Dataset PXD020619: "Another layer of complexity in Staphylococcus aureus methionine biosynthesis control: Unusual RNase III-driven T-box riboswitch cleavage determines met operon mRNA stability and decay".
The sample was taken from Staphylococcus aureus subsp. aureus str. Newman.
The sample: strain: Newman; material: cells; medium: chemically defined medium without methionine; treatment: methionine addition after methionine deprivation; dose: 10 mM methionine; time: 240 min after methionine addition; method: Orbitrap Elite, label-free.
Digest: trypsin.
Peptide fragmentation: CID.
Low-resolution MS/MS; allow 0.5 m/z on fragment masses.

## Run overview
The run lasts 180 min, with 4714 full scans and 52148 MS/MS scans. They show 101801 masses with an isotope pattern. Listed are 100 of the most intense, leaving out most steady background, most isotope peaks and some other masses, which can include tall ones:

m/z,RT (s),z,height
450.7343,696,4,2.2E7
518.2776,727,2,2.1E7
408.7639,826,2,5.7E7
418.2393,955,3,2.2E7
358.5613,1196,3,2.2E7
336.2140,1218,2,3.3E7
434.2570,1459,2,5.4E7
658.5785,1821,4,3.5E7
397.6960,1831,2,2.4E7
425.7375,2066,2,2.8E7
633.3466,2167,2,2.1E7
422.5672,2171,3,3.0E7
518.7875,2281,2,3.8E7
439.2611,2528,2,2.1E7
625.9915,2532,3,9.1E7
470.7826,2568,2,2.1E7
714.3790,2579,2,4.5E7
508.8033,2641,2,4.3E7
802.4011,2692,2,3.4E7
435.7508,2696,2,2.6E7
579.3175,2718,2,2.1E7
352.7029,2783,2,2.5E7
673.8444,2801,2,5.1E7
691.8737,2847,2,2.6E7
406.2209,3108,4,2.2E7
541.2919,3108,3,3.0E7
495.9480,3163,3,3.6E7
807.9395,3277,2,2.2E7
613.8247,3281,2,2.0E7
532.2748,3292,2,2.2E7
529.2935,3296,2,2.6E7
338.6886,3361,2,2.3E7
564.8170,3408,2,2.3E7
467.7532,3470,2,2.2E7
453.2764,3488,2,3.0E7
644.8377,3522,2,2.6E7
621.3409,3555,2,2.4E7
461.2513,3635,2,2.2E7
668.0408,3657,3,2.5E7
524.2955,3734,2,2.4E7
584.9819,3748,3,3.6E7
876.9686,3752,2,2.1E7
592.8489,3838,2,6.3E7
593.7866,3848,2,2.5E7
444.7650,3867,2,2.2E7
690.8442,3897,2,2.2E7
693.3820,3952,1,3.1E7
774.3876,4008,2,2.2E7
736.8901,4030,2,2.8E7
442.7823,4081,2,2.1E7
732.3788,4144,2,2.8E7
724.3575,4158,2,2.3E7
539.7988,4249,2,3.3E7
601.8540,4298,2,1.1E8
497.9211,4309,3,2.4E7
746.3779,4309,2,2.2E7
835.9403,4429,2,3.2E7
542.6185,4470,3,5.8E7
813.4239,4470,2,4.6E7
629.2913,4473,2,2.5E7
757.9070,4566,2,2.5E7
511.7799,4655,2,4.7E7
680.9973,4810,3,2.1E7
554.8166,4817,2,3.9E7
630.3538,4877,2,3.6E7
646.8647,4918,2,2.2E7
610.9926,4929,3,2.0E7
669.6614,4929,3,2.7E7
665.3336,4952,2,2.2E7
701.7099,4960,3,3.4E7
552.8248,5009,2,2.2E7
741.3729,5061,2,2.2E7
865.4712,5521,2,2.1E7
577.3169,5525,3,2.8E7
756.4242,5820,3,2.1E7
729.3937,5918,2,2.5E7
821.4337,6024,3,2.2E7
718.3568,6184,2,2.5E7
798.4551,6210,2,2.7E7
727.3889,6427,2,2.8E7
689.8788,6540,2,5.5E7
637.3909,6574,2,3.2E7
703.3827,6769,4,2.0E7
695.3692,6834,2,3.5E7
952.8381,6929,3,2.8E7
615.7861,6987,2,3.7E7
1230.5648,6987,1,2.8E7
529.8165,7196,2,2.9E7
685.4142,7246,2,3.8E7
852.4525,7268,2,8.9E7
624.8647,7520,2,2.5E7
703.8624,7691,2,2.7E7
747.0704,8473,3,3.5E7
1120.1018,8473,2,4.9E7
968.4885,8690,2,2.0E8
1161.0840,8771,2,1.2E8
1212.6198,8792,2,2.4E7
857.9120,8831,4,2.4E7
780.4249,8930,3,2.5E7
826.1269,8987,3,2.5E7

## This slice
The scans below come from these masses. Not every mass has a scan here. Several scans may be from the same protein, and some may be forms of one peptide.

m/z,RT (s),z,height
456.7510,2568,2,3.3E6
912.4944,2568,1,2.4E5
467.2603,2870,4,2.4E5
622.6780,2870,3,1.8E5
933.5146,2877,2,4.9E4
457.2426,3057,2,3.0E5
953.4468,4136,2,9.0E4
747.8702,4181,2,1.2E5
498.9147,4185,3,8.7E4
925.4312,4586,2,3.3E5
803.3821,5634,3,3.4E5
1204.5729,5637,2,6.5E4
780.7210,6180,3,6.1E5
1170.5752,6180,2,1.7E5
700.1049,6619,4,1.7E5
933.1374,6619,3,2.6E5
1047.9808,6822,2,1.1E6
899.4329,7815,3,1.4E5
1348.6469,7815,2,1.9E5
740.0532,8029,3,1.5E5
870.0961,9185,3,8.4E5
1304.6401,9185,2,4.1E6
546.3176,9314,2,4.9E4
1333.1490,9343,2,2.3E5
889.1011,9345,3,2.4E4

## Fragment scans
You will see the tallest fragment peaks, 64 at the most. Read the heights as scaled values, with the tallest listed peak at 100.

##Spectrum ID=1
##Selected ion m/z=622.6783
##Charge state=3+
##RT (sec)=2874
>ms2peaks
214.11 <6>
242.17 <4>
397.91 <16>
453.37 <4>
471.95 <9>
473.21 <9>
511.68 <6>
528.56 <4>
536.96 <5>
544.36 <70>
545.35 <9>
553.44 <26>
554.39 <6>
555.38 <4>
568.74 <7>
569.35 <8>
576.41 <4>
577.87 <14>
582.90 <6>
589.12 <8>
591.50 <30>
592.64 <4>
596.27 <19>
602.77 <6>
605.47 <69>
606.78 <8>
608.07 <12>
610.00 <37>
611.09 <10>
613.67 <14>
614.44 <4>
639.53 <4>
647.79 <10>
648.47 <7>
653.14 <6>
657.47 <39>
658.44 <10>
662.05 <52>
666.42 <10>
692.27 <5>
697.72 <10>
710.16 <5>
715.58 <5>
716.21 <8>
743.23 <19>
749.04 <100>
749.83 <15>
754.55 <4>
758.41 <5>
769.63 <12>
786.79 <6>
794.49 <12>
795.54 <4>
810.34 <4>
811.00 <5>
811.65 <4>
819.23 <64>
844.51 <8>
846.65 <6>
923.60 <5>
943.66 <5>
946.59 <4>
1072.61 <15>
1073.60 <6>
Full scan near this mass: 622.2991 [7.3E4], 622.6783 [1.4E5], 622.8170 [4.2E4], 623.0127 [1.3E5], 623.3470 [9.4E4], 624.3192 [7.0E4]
Plausible peptides:
1. TKVTREEVEHIANLAR 99%
Fragment assignments: {"y4": 473.21, "y5 +A": 544.36, "y6 +I": 657.47, "y7 +H": 794.49, "y8 +E": 923.60, "y10^2+ +EV": 576.41, "y13^2+ +TRE": 769.63, "y14^2+ +V": 819.23, "b6": 715.58, "b7 +E": 844.51, "b8 +V": 943.66, "b9 +E": 1072.61, "b9^2+": 536.96, "b10^2+ +H": 605.47, "b11^2+ +I": 662.05, "b12^2+ +A": 697.72, "b13^2+ +N": 754.55, "b14^2+ +L": 811.00, "b15^2+ +A": 846.65, "b5-NH3": 569.35, "b10-H2O^2+": 596.27, "y5 13C": 545.35, "y6 13C": 658.44, "y7 13C": 795.54, "b9 13C": 1073.60}

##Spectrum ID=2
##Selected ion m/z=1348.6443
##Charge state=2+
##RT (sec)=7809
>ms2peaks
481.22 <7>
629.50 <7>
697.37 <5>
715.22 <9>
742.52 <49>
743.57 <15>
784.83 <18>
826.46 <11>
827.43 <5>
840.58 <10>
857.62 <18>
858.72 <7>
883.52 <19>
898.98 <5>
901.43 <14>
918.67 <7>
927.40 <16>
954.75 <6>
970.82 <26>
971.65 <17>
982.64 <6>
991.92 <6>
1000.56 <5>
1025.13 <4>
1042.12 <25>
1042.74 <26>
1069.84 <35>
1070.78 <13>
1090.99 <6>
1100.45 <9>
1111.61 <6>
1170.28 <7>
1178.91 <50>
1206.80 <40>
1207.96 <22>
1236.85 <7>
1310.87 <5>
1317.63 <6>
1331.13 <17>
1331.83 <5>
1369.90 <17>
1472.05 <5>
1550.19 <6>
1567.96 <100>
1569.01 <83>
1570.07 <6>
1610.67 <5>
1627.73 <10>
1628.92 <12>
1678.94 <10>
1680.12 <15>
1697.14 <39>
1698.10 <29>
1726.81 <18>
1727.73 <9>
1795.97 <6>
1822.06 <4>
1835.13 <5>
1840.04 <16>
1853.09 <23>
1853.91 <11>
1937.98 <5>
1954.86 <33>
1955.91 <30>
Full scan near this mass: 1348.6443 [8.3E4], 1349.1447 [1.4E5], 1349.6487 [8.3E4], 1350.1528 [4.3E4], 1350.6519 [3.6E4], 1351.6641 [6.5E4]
Plausible peptides:
1. (pyro)-QNDSADTEGVEPTYHVLDLQNVLR 99%
Fragment assignments: {"y5": 629.50, "y6 +L": 742.52, "y7 +D": 857.62, "y8 +L": 970.82, "y9 +V": 1069.84, "y10 +H": 1206.80, "y11 +Y": 1369.90, "y13 +PT": 1567.96, "y13^2+": 784.83, "y14 +E": 1697.14, "y15 +V": 1795.97, "y16 +G": 1853.09, "y16^2+": 927.40, "y17^2+ +E": 991.92, "y18^2+ +T": 1042.12, "y21^2+ +SAD": 1178.91, "b7": 715.22, "b9 +EG": 901.43, "b10 +V": 1000.56, "b15": 1627.73, "b16 +V": 1726.81, "b17 +L": 1840.04, "b18 +D": 1954.86, "y7-NH3": 840.58, "y14-H2O": 1678.94, "y16-H2O": 1835.13, "b5-H2O": 481.22, "b7-H2O": 697.37, "b8-H2O": 826.46, "b9-H2O": 883.52, "b11-H2O": 1111.61, "b15-NH3": 1610.67, "b18-NH3": 1937.98, "y6 13C": 743.57, "y7 13C": 858.72, "y8 13C": 971.65, "y9 13C": 1070.78, "y10 13C": 1207.96, "y13 13C": 1569.01, "b15 13C": 1628.92, "y14 13C": 1698.10, "b16 13C": 1727.73, "y16 13C": 1853.91, "b18 13C": 1955.91}

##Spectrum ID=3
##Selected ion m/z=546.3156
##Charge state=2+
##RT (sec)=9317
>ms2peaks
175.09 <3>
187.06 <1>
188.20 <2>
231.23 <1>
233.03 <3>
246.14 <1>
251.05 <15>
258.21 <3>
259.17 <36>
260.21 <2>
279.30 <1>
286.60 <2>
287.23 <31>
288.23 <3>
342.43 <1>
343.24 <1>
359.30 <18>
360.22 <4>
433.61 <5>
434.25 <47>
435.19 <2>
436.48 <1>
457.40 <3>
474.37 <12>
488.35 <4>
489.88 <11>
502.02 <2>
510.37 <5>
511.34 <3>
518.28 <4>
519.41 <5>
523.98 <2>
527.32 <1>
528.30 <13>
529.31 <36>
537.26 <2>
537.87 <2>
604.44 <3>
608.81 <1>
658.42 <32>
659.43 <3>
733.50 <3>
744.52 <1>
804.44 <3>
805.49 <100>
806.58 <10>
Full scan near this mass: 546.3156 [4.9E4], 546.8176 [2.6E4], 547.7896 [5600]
Plausible peptides: no reliable match

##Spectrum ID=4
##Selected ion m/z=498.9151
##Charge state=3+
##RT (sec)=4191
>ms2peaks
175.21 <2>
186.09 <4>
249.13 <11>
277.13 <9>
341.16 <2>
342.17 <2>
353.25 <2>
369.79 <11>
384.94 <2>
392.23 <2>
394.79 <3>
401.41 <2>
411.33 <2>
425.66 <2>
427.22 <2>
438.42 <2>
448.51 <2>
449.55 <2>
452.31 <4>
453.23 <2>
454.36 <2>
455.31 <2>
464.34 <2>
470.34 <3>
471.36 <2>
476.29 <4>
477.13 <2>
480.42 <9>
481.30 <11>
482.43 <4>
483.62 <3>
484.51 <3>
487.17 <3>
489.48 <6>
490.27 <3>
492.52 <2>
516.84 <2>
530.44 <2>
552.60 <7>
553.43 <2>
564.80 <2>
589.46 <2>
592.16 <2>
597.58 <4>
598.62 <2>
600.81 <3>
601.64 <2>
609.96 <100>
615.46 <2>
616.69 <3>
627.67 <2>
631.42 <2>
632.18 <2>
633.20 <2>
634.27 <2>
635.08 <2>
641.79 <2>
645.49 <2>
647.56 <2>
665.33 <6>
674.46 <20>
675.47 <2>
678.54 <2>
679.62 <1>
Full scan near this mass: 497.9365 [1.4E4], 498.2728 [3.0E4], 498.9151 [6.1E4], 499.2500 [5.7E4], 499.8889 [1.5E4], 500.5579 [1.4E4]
Plausible peptides:
1. FEDAEDIAKESLK 99%
Fragment assignments: {"y4": 476.29, "y7^2+ +IAK": 394.79, "y8^2+ +D": 452.31, "y11^2+ +DAE": 609.96, "y12^2+ +E": 674.46, "b2 +FE": 277.13, "a2": 249.13}

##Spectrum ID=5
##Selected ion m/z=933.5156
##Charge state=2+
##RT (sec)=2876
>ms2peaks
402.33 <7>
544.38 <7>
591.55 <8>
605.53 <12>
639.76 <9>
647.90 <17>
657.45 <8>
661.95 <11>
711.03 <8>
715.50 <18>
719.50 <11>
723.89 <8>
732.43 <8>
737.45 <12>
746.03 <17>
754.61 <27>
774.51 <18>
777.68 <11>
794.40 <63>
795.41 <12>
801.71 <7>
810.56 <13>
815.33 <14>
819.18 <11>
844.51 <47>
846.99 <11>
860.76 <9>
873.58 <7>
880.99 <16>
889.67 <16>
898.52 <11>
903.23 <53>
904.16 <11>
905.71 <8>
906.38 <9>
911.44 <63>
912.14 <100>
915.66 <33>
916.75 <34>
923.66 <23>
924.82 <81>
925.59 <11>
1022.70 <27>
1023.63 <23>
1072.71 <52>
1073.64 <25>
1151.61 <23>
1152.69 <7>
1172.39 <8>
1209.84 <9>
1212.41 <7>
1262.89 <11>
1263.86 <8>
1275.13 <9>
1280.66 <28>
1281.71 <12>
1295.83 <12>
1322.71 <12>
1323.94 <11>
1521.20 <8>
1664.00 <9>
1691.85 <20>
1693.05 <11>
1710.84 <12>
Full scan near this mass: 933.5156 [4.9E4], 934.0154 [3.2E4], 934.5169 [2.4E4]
The same neutral mass as scan 1, in a different charge state and at about the same time. Shared peaks include that scan's b10^2+, b11^2+, b13^2+, y5, y6, y7, y8 and y14^2+.
Plausible peptides:
1. TKVTREEVEHIANLAR 99%
Fragment assignments: {"y5": 544.38, "y6 +I": 657.45, "y7 +H": 794.40, "y8 +E": 923.66, "y9 +V": 1022.70, "y10 +E": 1151.61, "y11 +E": 1280.66, "y14^2+ +VTR": 819.18, "b6": 715.50, "b7 +E": 844.51, "b9 +VE": 1072.71, "b10 +H": 1209.84, "b10^2+": 605.53, "b11 +I": 1322.71, "b11^2+": 661.95, "b13^2+ +AN": 754.61, "b15 +LA": 1691.85, "a4": 402.33, "a15": 1664.00, "p-H2O^2+": 924.82, "y7 13C": 795.41, "b9 13C": 1073.64, "y10 13C": 1152.69, "y11 13C": 1281.71}

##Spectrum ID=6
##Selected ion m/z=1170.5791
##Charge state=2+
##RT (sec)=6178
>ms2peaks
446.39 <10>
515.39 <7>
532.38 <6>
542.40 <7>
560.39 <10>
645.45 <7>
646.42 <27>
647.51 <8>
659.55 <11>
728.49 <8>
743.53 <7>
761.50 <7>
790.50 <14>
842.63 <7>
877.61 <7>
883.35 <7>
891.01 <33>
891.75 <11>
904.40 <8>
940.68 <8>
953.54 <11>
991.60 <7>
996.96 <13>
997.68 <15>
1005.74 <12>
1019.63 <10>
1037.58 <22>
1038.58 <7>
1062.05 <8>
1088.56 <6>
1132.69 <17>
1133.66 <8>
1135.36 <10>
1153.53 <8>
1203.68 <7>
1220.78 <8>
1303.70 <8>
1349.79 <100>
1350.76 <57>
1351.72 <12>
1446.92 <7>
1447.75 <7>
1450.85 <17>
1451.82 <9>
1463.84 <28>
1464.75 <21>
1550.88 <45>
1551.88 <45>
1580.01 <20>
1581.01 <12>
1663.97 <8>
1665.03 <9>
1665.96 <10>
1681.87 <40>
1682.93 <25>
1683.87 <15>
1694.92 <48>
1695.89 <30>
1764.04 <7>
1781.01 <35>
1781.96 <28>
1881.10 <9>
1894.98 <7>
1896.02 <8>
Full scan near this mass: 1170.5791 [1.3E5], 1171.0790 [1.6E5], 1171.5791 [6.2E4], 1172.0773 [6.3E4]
Plausible peptides:
1. FAELVVMSNPSKFEDAEDIAK 99%
Fragment assignments: {"y4": 446.39, "y6 +AE": 646.42, "y7 +D": 761.50, "y9 +FE": 1037.58, "y12 +PSK": 1349.79, "y13 +N": 1463.84, "y14 +S": 1550.88, "y15 +M": 1681.87, "y16 +V": 1781.01, "y16^2+": 891.01, "y17^2+ +V": 940.68, "b5": 560.39, "b6 +V": 659.55, "b7 +M": 790.50, "b8 +S": 877.61, "b9 +N": 991.60, "b10 +P": 1088.56, "b12 +SK": 1303.70, "b13 +F": 1450.85, "b14 +E": 1580.01, "b15 +D": 1694.92, "b17 +AE": 1894.98, "b18^2+ +D": 1005.74, "y7-H2O": 743.53, "y9-H2O": 1019.63, "y13-NH3": 1446.92, "y15-H2O": 1663.97, "y16-NH3": 1764.04, "b5-H2O": 542.40, "a5": 532.38, "y6 13C": 647.51, "y9 13C": 1038.58, "y12 13C": 1350.76, "y13-NH3 13C": 1447.75, "b13 13C": 1451.82, "y13 13C": 1464.75, "y14 13C": 1551.88, "b14 13C": 1581.01, "y15-H2O 13C": 1665.03, "y15 13C": 1682.93, "b15 13C": 1695.89, "y16 13C": 1781.96, "b17 13C": 1896.02}

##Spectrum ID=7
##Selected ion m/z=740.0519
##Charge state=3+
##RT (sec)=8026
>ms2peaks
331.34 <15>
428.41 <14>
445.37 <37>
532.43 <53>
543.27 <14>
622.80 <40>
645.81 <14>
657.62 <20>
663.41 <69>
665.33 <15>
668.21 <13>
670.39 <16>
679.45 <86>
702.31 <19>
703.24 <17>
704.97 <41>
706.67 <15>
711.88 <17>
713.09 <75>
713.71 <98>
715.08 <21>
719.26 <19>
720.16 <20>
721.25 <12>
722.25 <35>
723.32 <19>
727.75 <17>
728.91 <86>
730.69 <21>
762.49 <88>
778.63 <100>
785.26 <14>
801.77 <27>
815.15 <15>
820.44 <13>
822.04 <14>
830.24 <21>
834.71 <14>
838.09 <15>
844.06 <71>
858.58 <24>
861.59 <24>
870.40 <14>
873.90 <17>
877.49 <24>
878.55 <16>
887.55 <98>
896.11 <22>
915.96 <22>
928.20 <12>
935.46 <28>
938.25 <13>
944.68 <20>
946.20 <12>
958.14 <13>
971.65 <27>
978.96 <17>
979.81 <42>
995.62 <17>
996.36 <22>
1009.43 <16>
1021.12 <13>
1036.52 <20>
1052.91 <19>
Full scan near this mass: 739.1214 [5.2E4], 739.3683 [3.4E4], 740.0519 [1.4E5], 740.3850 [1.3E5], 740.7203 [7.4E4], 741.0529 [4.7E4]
Plausible peptides:
1. SINIDPEKFAELVVMSNPSK 99%
Fragment assignments: {"y3 +PSK": 331.34, "y4 +N": 445.37, "y5 +S": 532.43, "y6 +M": 663.41, "y7 +V": 762.49, "y8 +V": 861.59, "y16^2+": 896.11, "b11^2+": 622.80, "b12^2+ +L": 679.45, "b13^2+ +V": 728.91, "b14^2+ +V": 778.63, "b15^2+ +M": 844.06, "b16^2+ +S": 887.55, "b17^2+ +N": 944.68, "b13-H2O^2+": 720.16}

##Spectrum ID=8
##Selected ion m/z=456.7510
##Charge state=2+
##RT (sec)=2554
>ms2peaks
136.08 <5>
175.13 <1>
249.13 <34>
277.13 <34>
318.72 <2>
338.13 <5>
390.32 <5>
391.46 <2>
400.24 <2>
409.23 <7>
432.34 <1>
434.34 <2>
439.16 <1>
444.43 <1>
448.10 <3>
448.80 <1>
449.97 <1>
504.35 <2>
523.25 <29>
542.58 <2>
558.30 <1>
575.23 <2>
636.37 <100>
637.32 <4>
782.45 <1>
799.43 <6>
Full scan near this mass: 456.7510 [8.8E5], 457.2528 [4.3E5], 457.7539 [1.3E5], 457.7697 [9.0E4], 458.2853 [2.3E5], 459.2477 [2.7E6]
Plausible peptides:
1. LYINAYR 99%
Fragment assignments: {"y1 +R": 175.13, "y2 +Y": 338.13, "y3 +A": 409.23, "y4 +N": 523.25, "y5 +I": 636.37, "y6 +Y": 799.43, "b2 +LY": 277.13, "b3 +I": 390.32, "b4 +N": 504.35, "b5 +A": 575.23, "a2": 249.13, "imm Y": 136.08, "b3 13C": 391.46, "y5 13C": 637.32}

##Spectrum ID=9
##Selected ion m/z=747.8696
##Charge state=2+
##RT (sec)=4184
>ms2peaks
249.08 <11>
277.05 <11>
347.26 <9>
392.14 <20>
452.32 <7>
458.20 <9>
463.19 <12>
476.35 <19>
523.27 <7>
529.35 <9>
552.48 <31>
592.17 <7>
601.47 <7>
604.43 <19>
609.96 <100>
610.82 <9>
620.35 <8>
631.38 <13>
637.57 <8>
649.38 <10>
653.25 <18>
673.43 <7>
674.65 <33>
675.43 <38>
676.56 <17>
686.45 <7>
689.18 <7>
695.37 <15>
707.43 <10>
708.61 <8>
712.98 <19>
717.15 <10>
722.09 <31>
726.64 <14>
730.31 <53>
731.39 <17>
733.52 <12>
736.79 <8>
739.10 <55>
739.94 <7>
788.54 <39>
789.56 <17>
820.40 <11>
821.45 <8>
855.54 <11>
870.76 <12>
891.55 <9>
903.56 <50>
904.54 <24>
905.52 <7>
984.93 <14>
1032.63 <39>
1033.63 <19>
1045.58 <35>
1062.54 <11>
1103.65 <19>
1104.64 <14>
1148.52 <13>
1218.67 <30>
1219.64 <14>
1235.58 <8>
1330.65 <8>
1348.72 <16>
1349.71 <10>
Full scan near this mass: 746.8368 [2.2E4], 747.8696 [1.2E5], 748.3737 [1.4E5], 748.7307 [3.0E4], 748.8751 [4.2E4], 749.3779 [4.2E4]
Same neutral mass as scan 4, in a different charge state and at about the same time. The peaks in common include that scan's b2, y4, y8^2+, y11^2+ and y12^2+.
Plausible peptides:
1. FEDAEDIAKESLK 99%
Fragment assignments: {"y3 +SLK": 347.26, "y4 +E": 476.35, "y5 +K": 604.43, "y6 +A": 675.43, "y7 +I": 788.54, "y8 +D": 903.56, "y8^2+": 452.32, "y9 +E": 1032.63, "y10 +A": 1103.65, "y10^2+": 552.48, "y11 +D": 1218.67, "y11^2+": 609.96, "y12^2+ +E": 674.65, "b2 +FE": 277.05, "b3 +D": 392.14, "b4 +A": 463.19, "b5 +E": 592.17, "b6 +D": 707.43, "b7 +I": 820.40, "b8 +A": 891.55, "b10 +KE": 1148.52, "b11 +S": 1235.58, "b12 +L": 1348.72, "b6-H2O": 689.18, "a2": 249.08, "p-H2O^2+": 739.10, "y6 13C": 676.56, "y7 13C": 789.56, "b7 13C": 821.45, "y8 13C": 904.54, "y9 13C": 1033.63, "y10 13C": 1104.64, "y11 13C": 1219.64, "b12 13C": 1349.71}

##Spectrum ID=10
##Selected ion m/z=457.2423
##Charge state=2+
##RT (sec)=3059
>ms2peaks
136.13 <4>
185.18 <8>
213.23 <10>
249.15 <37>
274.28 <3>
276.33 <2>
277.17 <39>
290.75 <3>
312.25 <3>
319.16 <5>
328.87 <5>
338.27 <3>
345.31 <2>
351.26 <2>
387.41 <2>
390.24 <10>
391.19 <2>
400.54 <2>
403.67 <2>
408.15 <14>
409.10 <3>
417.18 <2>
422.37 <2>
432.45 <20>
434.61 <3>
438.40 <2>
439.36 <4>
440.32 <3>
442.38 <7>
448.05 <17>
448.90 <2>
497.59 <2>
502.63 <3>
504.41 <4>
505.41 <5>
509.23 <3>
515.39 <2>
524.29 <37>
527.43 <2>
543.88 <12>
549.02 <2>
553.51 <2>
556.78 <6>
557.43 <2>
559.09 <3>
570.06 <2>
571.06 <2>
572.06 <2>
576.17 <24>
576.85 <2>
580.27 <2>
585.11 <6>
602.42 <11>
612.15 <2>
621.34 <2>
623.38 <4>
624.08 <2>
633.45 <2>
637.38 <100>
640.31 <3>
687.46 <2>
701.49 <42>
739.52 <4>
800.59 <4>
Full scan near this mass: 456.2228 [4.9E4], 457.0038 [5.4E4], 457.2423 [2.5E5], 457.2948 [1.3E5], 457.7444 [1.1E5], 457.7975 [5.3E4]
Relative to scan 8, this peptide measures about 0.98 Da heavier. The peaks in common include that scan's b2, b3 and y2.
Plausible peptides:
1. LYIN(deam)AYR 99%
Fragment assignments: {"y2 +YR": 338.27, "y4 +N(deam)A": 524.29, "y5 +I": 637.38, "b2 +LY": 277.17, "b3 +I": 390.24, "b4 +N(deam)": 505.41, "b5 +A": 576.17, "b6 +Y": 739.52, "a2": 249.15, "p-H2O^2+": 448.05, "imm Y": 136.13}

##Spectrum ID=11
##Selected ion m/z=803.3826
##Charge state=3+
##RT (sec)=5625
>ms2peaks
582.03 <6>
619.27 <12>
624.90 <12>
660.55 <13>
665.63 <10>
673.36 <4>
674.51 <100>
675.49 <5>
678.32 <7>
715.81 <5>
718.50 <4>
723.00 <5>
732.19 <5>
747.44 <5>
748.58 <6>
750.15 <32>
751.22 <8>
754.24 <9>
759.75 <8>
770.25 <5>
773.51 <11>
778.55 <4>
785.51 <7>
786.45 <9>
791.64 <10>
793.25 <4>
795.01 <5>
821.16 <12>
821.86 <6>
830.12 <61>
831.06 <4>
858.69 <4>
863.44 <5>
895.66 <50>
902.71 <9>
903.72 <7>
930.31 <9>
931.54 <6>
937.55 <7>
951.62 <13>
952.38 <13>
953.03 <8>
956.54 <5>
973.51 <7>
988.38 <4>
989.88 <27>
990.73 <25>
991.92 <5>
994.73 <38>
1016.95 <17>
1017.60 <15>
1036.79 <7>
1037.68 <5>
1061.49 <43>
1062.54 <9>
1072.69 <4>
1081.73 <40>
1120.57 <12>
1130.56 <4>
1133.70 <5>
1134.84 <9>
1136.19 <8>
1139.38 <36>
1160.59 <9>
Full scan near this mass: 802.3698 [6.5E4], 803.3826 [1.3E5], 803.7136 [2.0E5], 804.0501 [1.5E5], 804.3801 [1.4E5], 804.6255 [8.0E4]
Plausible peptides:
1. NAKETEDGQFKVPTIMNEEDL 99%
Fragment assignments: {"y5": 619.27, "y6 +M": 750.15, "y7 +I": 863.44, "y9 +PT": 1061.49, "y10 +V": 1160.59, "y12^2+ +FK": 718.50, "b6": 673.36, "b9 +DGQ": 973.51, "b10 +F": 1120.57, "b11^2+ +K": 624.90, "b12^2+ +V": 674.51, "b13^2+ +P": 723.00, "b15^2+ +TI": 830.12, "b16^2+ +M": 895.66, "b17^2+ +N": 952.38, "b18^2+ +E": 1016.95, "b19^2+ +E": 1081.73, "b20^2+ +D": 1139.38, "b15-H2O^2+": 821.16, "b14^2+ or y13-H2O^2+": 773.51, "y6 13C": 751.22, "y9 13C": 1062.54}

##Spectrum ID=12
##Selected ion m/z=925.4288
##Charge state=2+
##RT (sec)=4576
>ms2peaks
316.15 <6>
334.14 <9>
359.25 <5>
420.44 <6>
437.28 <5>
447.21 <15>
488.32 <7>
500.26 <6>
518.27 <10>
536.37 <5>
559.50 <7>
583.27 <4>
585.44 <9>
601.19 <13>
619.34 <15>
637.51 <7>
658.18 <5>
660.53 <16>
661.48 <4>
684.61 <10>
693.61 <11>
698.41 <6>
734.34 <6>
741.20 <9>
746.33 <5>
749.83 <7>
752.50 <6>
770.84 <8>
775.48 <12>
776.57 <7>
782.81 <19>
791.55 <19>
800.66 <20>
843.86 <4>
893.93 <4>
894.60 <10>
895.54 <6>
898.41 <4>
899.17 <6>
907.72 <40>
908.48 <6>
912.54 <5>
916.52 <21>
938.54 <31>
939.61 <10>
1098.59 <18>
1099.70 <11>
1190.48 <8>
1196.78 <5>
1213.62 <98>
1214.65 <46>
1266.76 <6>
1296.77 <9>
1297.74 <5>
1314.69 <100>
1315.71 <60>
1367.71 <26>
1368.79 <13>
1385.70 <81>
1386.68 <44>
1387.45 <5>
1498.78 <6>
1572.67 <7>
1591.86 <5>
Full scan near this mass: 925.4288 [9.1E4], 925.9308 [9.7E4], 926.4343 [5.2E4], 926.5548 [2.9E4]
Plausible peptides:
1. YSTIATN(deam)C(cam)YDTAEVIK 99%
Fragment assignments: {"y3 +VIK": 359.25, "y4 +E": 488.32, "y5 +A": 559.50, "y6 +T": 660.53, "y7 +D": 775.48, "y8 +Y": 938.54, "y9 +C(cam)": 1098.59, "y10 +N(deam)": 1213.62, "y11 +T": 1314.69, "y12 +A": 1385.70, "y12^2+": 693.61, "y13 +I": 1498.78, "y13^2+": 749.83, "y14^2+ +T": 800.66, "b5": 536.37, "b6 +T": 637.51, "b7 +N(deam)": 752.50, "b8 +C(cam)": 912.54, "b10 +YD": 1190.48, "y12-H2O": 1367.71, "y12-H2O^2+": 684.61, "y14-H2O^2+": 791.55, "b3-H2O": 334.14, "b4-H2O": 447.21, "b5-H2O": 518.27, "b6-H2O": 619.34, "b7-H2O": 734.34, "b14-H2O": 1572.67, "a4": 437.28, "p-H2O^2+": 916.52, "y6 13C": 661.48, "y7 13C": 776.57, "y8 13C": 939.61, "y9 13C": 1099.70, "y10 13C": 1214.65, "y11 13C": 1315.71, "y12-H2O 13C": 1368.79, "y12 13C": 1386.68}

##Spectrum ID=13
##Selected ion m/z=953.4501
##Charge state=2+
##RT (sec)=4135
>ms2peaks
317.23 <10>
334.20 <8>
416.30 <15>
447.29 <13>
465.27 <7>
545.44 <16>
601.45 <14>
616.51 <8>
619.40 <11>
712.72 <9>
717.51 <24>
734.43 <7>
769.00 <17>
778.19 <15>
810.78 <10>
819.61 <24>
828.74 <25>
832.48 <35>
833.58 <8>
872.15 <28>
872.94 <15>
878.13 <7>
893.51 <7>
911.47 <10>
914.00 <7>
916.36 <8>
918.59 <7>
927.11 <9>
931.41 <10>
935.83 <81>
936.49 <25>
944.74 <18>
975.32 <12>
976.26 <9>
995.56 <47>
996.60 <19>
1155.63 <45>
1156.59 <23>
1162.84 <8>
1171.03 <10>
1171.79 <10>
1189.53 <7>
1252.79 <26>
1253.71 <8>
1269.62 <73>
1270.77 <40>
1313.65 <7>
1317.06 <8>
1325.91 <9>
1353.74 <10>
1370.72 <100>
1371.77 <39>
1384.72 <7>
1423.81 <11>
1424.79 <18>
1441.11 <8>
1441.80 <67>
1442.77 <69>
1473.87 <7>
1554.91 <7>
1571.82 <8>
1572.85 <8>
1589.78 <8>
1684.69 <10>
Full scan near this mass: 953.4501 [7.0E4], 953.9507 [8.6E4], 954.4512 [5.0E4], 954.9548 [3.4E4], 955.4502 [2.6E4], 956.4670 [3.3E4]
Plausible peptides: unknown

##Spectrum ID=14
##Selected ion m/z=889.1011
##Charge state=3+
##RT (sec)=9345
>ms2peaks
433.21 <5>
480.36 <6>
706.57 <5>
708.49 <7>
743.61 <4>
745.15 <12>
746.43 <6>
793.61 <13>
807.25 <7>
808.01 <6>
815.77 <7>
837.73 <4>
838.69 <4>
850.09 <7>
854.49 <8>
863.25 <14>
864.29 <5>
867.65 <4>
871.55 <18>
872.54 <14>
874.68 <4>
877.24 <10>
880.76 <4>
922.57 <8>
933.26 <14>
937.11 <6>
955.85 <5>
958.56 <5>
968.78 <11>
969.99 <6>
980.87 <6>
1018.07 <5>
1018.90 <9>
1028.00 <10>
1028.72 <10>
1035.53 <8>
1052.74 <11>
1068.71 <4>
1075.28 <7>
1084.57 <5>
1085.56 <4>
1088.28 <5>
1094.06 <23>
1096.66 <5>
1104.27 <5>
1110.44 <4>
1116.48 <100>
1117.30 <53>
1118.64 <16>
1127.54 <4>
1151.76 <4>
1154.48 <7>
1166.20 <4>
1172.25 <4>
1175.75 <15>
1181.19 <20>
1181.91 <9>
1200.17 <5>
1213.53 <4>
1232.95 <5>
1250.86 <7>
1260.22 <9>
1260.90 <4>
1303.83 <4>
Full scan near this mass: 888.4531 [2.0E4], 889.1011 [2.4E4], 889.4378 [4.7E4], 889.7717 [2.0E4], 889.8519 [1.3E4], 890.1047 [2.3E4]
Plausible peptides:
1. (cam)-LQISPEETEEMANTLESILDFAK 65%
Fragment assignments: {"y4": 480.36, "y6 +IL": 706.57, "y7 +S": 793.61, "y8 +E": 922.57, "y11 +NTL": 1250.86, "y20^2+": 1127.54, "b7": 854.49, "b10 +TEE": 1213.53, "b16^2+": 937.11, "b22^2+": 1260.22, "b18-H2O^2+": 1028.00, "y9 or y18^2+": 1035.53, "y10-H2O or y20-H2O^2+": 1118.64}

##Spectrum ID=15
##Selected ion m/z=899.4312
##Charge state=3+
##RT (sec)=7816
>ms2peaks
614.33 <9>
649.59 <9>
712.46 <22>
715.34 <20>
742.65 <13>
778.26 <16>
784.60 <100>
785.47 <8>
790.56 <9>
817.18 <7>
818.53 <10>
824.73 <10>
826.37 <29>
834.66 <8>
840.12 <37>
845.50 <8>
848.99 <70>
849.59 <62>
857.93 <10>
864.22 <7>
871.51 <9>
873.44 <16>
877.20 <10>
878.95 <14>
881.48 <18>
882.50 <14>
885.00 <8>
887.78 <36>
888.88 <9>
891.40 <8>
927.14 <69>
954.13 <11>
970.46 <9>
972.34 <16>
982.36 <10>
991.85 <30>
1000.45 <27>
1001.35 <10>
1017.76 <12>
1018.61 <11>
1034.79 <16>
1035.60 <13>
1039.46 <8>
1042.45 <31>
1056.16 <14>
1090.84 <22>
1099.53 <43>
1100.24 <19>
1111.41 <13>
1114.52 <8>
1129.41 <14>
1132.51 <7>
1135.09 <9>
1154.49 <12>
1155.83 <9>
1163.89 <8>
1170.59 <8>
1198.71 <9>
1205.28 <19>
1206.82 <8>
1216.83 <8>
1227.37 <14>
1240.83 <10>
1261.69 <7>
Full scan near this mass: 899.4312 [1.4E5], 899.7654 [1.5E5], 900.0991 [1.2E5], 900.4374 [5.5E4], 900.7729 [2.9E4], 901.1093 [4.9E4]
The same neutral mass as scan 2, in a different charge state and at about the same time. Recurring here: that scan's b10, y6, y8, y10, y13^2+, y16^2+, y17^2+ and y18^2+.
Plausible peptides:
1. (pyro)-QNDSADTEGVEPTYHVLDLQNVLR 99%
Fragment assignments: {"y6": 742.65, "y8 +LD": 970.46, "y10 +HV": 1206.82, "y13^2+ +PTY": 784.60, "y14^2+ +E": 848.99, "y16^2+ +GV": 927.14, "y17^2+ +E": 991.85, "y18^2+ +T": 1042.45, "y19^2+ +D": 1099.53, "y20^2+ +A": 1135.09, "b7": 715.34, "b10 +EGV": 1000.45, "b11 +E": 1129.41, "b16^2+": 864.22, "b19^2+ +LDL": 1034.79, "b21^2+ +QN": 1155.83, "b22^2+ +V": 1205.28, "b23^2+ +L": 1261.69, "b8-H2O": 826.37, "b11-H2O": 1111.41, "b10 13C": 1001.35}

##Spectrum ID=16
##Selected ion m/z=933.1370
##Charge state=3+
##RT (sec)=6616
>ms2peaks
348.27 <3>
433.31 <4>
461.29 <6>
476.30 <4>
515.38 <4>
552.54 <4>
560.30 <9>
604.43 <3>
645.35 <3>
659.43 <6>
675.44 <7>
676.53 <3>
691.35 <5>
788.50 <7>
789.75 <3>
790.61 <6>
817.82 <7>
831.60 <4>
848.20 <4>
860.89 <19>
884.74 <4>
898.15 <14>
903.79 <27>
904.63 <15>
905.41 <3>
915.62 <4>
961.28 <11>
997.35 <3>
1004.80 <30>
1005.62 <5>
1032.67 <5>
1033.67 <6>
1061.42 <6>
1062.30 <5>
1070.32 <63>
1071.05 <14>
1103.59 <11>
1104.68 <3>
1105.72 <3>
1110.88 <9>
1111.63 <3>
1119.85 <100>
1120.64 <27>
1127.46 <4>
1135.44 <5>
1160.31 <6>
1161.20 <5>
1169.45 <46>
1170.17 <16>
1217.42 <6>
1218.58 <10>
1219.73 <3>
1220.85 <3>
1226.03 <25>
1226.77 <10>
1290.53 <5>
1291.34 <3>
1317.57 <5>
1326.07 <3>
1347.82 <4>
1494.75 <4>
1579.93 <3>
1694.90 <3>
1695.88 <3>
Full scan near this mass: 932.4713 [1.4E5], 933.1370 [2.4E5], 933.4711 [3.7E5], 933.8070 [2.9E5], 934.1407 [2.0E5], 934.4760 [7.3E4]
Against scan 6, this peptide measures about 457.25 Da heavier. Recurring here: scan 6's b5, b6, b14 and b15. Moved by the same mass, divided by the ion's charge: that scan's y6 to 1103.59 (y10 here), y7 to 1218.58 (y11 here), y9 to 1494.75 (y13 here), y16^2+ to 1119.85 (y20^2+ here), y17^2+ to 1169.45 (y21^2+ here).
Plausible peptides:
1. FAELVVMSNPSKFEDAEDIAKESLK 98%
Fragment assignments: {"y4": 476.30, "y5 +K": 604.43, "y6 +A": 675.44, "y7 +I": 788.50, "y9 +ED": 1032.67, "y10 +A": 1103.59, "y11 +D": 1218.58, "y12 +E": 1347.82, "y13 +F": 1494.75, "y16^2+ +PSK": 903.79, "y17^2+ +N": 961.28, "y18^2+ +S": 1004.80, "y19^2+ +M": 1070.32, "y20^2+ +V": 1119.85, "y21^2+ +V": 1169.45, "y23^3+ +EL": 860.89, "b3 +FAE": 348.27, "b4 +L": 461.29, "b5 +V": 560.30, "b6 +V": 659.43, "b14": 1579.93, "b15 +D": 1694.90, "a4": 433.31, "y20-H2O^2+ or y20-NH3^2+": 1110.88, "b22^2+ or y22^2+": 1226.03, "y6 13C": 676.53, "y10 13C": 1104.68, "y11 13C": 1219.73, "b15 13C": 1695.88}

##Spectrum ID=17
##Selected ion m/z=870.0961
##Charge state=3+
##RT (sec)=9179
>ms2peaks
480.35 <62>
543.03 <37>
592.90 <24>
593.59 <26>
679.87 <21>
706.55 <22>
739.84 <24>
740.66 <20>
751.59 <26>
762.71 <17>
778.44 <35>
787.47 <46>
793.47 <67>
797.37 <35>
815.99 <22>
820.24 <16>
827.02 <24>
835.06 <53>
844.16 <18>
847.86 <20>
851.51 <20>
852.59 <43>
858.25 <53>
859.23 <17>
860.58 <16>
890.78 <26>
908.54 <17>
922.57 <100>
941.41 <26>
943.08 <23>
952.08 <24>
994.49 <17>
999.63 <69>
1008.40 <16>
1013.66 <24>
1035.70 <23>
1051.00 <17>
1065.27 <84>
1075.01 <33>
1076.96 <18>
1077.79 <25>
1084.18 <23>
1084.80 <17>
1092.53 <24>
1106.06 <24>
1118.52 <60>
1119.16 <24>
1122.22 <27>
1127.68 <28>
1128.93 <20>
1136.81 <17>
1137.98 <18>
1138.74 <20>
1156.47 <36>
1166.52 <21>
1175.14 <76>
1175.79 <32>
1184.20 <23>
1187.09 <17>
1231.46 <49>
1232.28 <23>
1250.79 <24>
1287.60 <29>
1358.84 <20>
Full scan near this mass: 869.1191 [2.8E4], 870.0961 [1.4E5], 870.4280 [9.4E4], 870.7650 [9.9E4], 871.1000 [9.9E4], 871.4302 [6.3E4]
Plausible peptides:
1. LQISPEETEEMANTLESILDFAK 99%
Fragment assignments: {"y4": 480.35, "y6 +IL": 706.55, "y7 +S": 793.47, "y8 +E": 922.57, "y10 +TL": 1136.81, "y11 +N": 1250.79, "y19^2+": 1084.18, "y20^2+ +S": 1127.68, "y21^2+ +I": 1184.20, "b7": 797.37, "b10 +TEE": 1156.47, "b11 +M": 1287.60, "b12^2+ +A": 679.87, "b14^2+ +NT": 787.47, "b15^2+ +L": 844.16, "b16^2+ +E": 908.54, "b17^2+ +S": 952.08, "b18^2+ +I": 1008.40, "b19^2+ +L": 1065.27, "b22^2+ +DFA": 1231.46, "b14-H2O^2+": 778.44, "b15-H2O^2+": 835.06, "b17-H2O^2+": 943.08, "b18-H2O^2+": 999.63, "b21-H2O^2+": 1187.09, "y9 or y18^2+": 1035.70}

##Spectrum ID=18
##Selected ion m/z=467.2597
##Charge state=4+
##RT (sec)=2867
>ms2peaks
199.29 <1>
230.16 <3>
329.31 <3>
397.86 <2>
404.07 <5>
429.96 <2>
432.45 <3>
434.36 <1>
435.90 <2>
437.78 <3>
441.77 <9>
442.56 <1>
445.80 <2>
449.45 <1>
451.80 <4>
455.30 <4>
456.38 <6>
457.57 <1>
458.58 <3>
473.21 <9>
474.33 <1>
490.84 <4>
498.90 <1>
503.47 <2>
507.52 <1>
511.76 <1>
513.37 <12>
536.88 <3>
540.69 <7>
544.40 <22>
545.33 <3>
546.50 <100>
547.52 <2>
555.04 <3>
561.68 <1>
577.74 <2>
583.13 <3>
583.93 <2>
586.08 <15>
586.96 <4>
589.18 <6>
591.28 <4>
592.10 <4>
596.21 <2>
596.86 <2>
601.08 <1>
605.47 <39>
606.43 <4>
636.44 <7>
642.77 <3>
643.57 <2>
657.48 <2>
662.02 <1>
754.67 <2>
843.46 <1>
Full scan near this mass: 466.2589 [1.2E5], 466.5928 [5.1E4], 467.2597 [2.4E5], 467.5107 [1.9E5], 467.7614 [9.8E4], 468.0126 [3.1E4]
Same neutral mass as scan 1, at another charge and at about the same time. Shared peaks include scan 1's b9^2+, b10^2+, y4, y5 and y6.
Plausible peptides:
1. TKVTREEVEHIANLAR 99%
Fragment assignments: {"y4": 473.21, "y5 +A": 544.40, "y6 +I": 657.48, "y13^3+": 513.37, "y14^3+ +V": 546.50, "b2 +TK": 230.16, "b5 +VTR": 586.08, "b9^2+": 536.88, "b10^2+ +H": 605.47, "b11^3+ +I": 441.77, "y4-H2O": 455.30, "y4 13C": 474.33, "y5 13C": 545.33, "b5 13C": 586.96}

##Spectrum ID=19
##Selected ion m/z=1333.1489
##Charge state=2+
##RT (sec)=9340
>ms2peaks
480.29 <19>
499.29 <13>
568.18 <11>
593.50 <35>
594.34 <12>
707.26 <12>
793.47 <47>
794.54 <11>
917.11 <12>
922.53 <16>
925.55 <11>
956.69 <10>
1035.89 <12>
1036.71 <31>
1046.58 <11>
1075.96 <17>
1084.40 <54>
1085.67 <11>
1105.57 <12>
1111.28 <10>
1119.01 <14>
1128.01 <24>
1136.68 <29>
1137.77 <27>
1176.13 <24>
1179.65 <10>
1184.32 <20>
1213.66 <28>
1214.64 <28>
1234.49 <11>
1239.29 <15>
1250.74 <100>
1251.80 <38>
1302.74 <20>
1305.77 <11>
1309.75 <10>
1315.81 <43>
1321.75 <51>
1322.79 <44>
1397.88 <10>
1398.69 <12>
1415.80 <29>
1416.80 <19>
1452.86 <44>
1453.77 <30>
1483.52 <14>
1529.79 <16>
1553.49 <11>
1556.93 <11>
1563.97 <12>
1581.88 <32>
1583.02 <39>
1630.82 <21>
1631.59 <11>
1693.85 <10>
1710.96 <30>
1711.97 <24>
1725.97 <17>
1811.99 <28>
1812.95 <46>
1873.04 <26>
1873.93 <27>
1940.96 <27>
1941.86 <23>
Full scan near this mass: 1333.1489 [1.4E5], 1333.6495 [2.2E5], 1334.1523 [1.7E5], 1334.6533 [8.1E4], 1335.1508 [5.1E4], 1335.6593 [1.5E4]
Compared with scan 17, this peptide measures about 57.02 Da heavier. The peaks in common include scan 17's y4, y7, y8, y10, y11, y19^2+ and y21^2+. Moved by the same mass: scan 17's b10 to 1213.66.
Plausible peptides:
1. (cam)-LQISPEETEEMANTLESILDFAK 70%
Fragment assignments: {"y4": 480.29, "y5 +L": 593.50, "y7 +SI": 793.47, "y8 +E": 922.53, "y10 +TL": 1136.68, "y11 +N": 1250.74, "y12 +A": 1321.75, "y13 +M": 1452.86, "y14 +E": 1581.88, "y15 +E": 1710.96, "y16 +T": 1811.99, "y17 +E": 1940.96, "y19^2+ +PE": 1084.40, "y21^2+ +IS": 1184.32, "b4": 499.29, "b10": 1213.66, "b12 +MA": 1415.80, "b13 +N": 1529.79, "b14 +T": 1630.82, "b16 +LE": 1873.04, "y15-NH3": 1693.85, "y22-H2O^2+": 1239.29, "b12-NH3": 1398.69, "b15-H2O": 1725.97, "y5 13C": 594.34, "y7 13C": 794.54, "y11 13C": 1251.80, "y12 13C": 1322.79, "b12 13C": 1416.80, "y13 13C": 1453.77, "y14 13C": 1583.02, "y15 13C": 1711.97, "b16 13C": 1873.93, "y17 13C": 1941.86}

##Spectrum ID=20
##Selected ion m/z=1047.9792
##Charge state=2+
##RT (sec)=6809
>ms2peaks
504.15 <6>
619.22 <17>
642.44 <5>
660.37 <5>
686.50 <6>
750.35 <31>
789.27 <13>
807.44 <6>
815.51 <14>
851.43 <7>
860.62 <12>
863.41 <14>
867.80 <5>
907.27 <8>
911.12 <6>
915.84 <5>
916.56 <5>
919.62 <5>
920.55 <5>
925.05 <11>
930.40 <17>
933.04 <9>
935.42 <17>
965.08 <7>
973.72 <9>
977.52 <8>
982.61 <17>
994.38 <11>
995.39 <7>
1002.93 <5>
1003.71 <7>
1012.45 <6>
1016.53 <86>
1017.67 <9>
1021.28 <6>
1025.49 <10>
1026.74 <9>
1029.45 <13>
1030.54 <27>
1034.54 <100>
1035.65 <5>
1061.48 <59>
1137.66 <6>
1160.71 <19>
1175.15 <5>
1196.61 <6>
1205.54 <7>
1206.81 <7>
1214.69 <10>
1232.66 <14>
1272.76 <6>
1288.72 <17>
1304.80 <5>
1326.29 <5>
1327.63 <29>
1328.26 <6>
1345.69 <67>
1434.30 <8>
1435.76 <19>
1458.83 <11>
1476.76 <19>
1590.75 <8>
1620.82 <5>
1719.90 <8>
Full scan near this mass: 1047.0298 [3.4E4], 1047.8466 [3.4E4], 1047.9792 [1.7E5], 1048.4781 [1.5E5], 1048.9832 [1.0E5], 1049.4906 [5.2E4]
Relative to scan 11, the neutral mass is about 313.18 Da lighter. Shared peaks include scan 11's y5, y6, y7, y9 and y10. Moved by the same mass, divided by the ion's charge: scan 11's b9 to 660.37 (b6 here), b10 to 807.44 (b7 here), b18^2+ to 860.62 (b15^2+ here), b19^2+ to 925.05 (b16^2+ here), b20^2+ to 982.61 (b17^2+ here).
Plausible peptides:
1. ETEDGQFKVPTIMNEEDL 99%
Fragment assignments: {"y5": 619.22, "y6 +M": 750.35, "y7 +I": 863.41, "y9 +PT": 1061.48, "y10 +V": 1160.71, "y11 +K": 1288.72, "y12 +F": 1435.76, "y14 +GQ": 1620.82, "y16^2+ +ED": 933.04, "b6": 660.37, "b7 +F": 807.44, "b8 +K": 935.42, "b9 +V": 1034.54, "b11 +PT": 1232.66, "b12 +I": 1345.69, "b13 +M": 1476.76, "b14 +N": 1590.75, "b15 +E": 1719.90, "b15^2+": 860.62, "b16^2+ +E": 925.05, "b17^2+ +D": 982.61, "b7-H2O": 789.27, "b9-H2O": 1016.53, "b11-H2O": 1214.69, "b12-H2O": 1327.63, "b13-H2O": 1458.83, "a5": 504.15, "b9-H2O 13C": 1017.67, "b9 13C": 1035.65}

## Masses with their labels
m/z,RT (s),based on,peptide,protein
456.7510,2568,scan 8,LYINAYR,Uncharacterized protein (A0A0H3KG60)
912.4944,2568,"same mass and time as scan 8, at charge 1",LYINAYR,Uncharacterized protein (A0A0H3KG60)
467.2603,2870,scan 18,TKVTREEVEHIANLAR,gatC
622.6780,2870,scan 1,TKVTREEVEHIANLAR,gatC
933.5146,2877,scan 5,TKVTREEVEHIANLAR,gatC
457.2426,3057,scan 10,LYIN(deam)AYR,Uncharacterized protein (A0A0H3KG60)
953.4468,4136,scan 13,unassigned,-
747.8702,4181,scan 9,FEDAEDIAKESLK,Uncharacterized protein (A0A0H3KG60)
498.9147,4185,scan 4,FEDAEDIAKESLK,Uncharacterized protein (A0A0H3KG60)
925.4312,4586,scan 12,YSTIATN(deam)C(cam)YDTAEVIK,Uncharacterized protein (A0A0H3KG60)
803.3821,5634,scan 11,NAKETEDGQFKVPTIMNEEDL,gatC
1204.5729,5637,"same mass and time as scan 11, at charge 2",NAKETEDGQFKVPTIMNEEDL,gatC
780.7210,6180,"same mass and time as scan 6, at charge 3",FAELVVMSNPSKFEDAEDIAK,Uncharacterized protein (A0A0H3KG60)
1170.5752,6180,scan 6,FAELVVMSNPSKFEDAEDIAK,Uncharacterized protein (A0A0H3KG60)
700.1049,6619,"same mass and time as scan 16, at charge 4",FAELVVMSNPSKFEDAEDIAKESLK,Uncharacterized protein (A0A0H3KG60)
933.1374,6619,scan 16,FAELVVMSNPSKFEDAEDIAKESLK,Uncharacterized protein (A0A0H3KG60)
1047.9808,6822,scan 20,ETEDGQFKVPTIMNEEDL,gatC
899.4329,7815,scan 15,(pyro)-QNDSADTEGVEPTYHVLDLQNVLR,gatC
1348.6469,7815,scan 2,(pyro)-QNDSADTEGVEPTYHVLDLQNVLR,gatC
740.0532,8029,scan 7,SINIDPEKFAELVVMSNPSK,Uncharacterized protein (A0A0H3KG60)
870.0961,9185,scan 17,LQISPEETEEMANTLESILDFAK,gatC
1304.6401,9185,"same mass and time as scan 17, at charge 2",LQISPEETEEMANTLESILDFAK,gatC
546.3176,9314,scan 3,unassigned,-
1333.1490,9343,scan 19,(cam)-LQISPEETEEMANTLESILDFAK (uncertain),"gatC, if the peptide is right"
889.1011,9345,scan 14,(cam)-LQISPEETEEMANTLESILDFAK (uncertain),"gatC, if the peptide is right"

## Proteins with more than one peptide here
- Scans 1, 2, 5, 11, 15, 17, 18 and 20: 5 peptides of Aspartyl/glutamyl-tRNA(Asn/Gln) amidotransferase subunit C (gatC, A6QIC9). These scans cover residues 2-64 and 80-100 of its 100 residues. Scans 14 and 19 may belong here too.
- Scans 4, 6, 7, 8, 9, 10, 12 and 16: 6 peptides of Uncharacterized protein (NWMN_1196, A0A0H3KG60). These scans cover residues 2-41 and 46-61 of its 71 residues.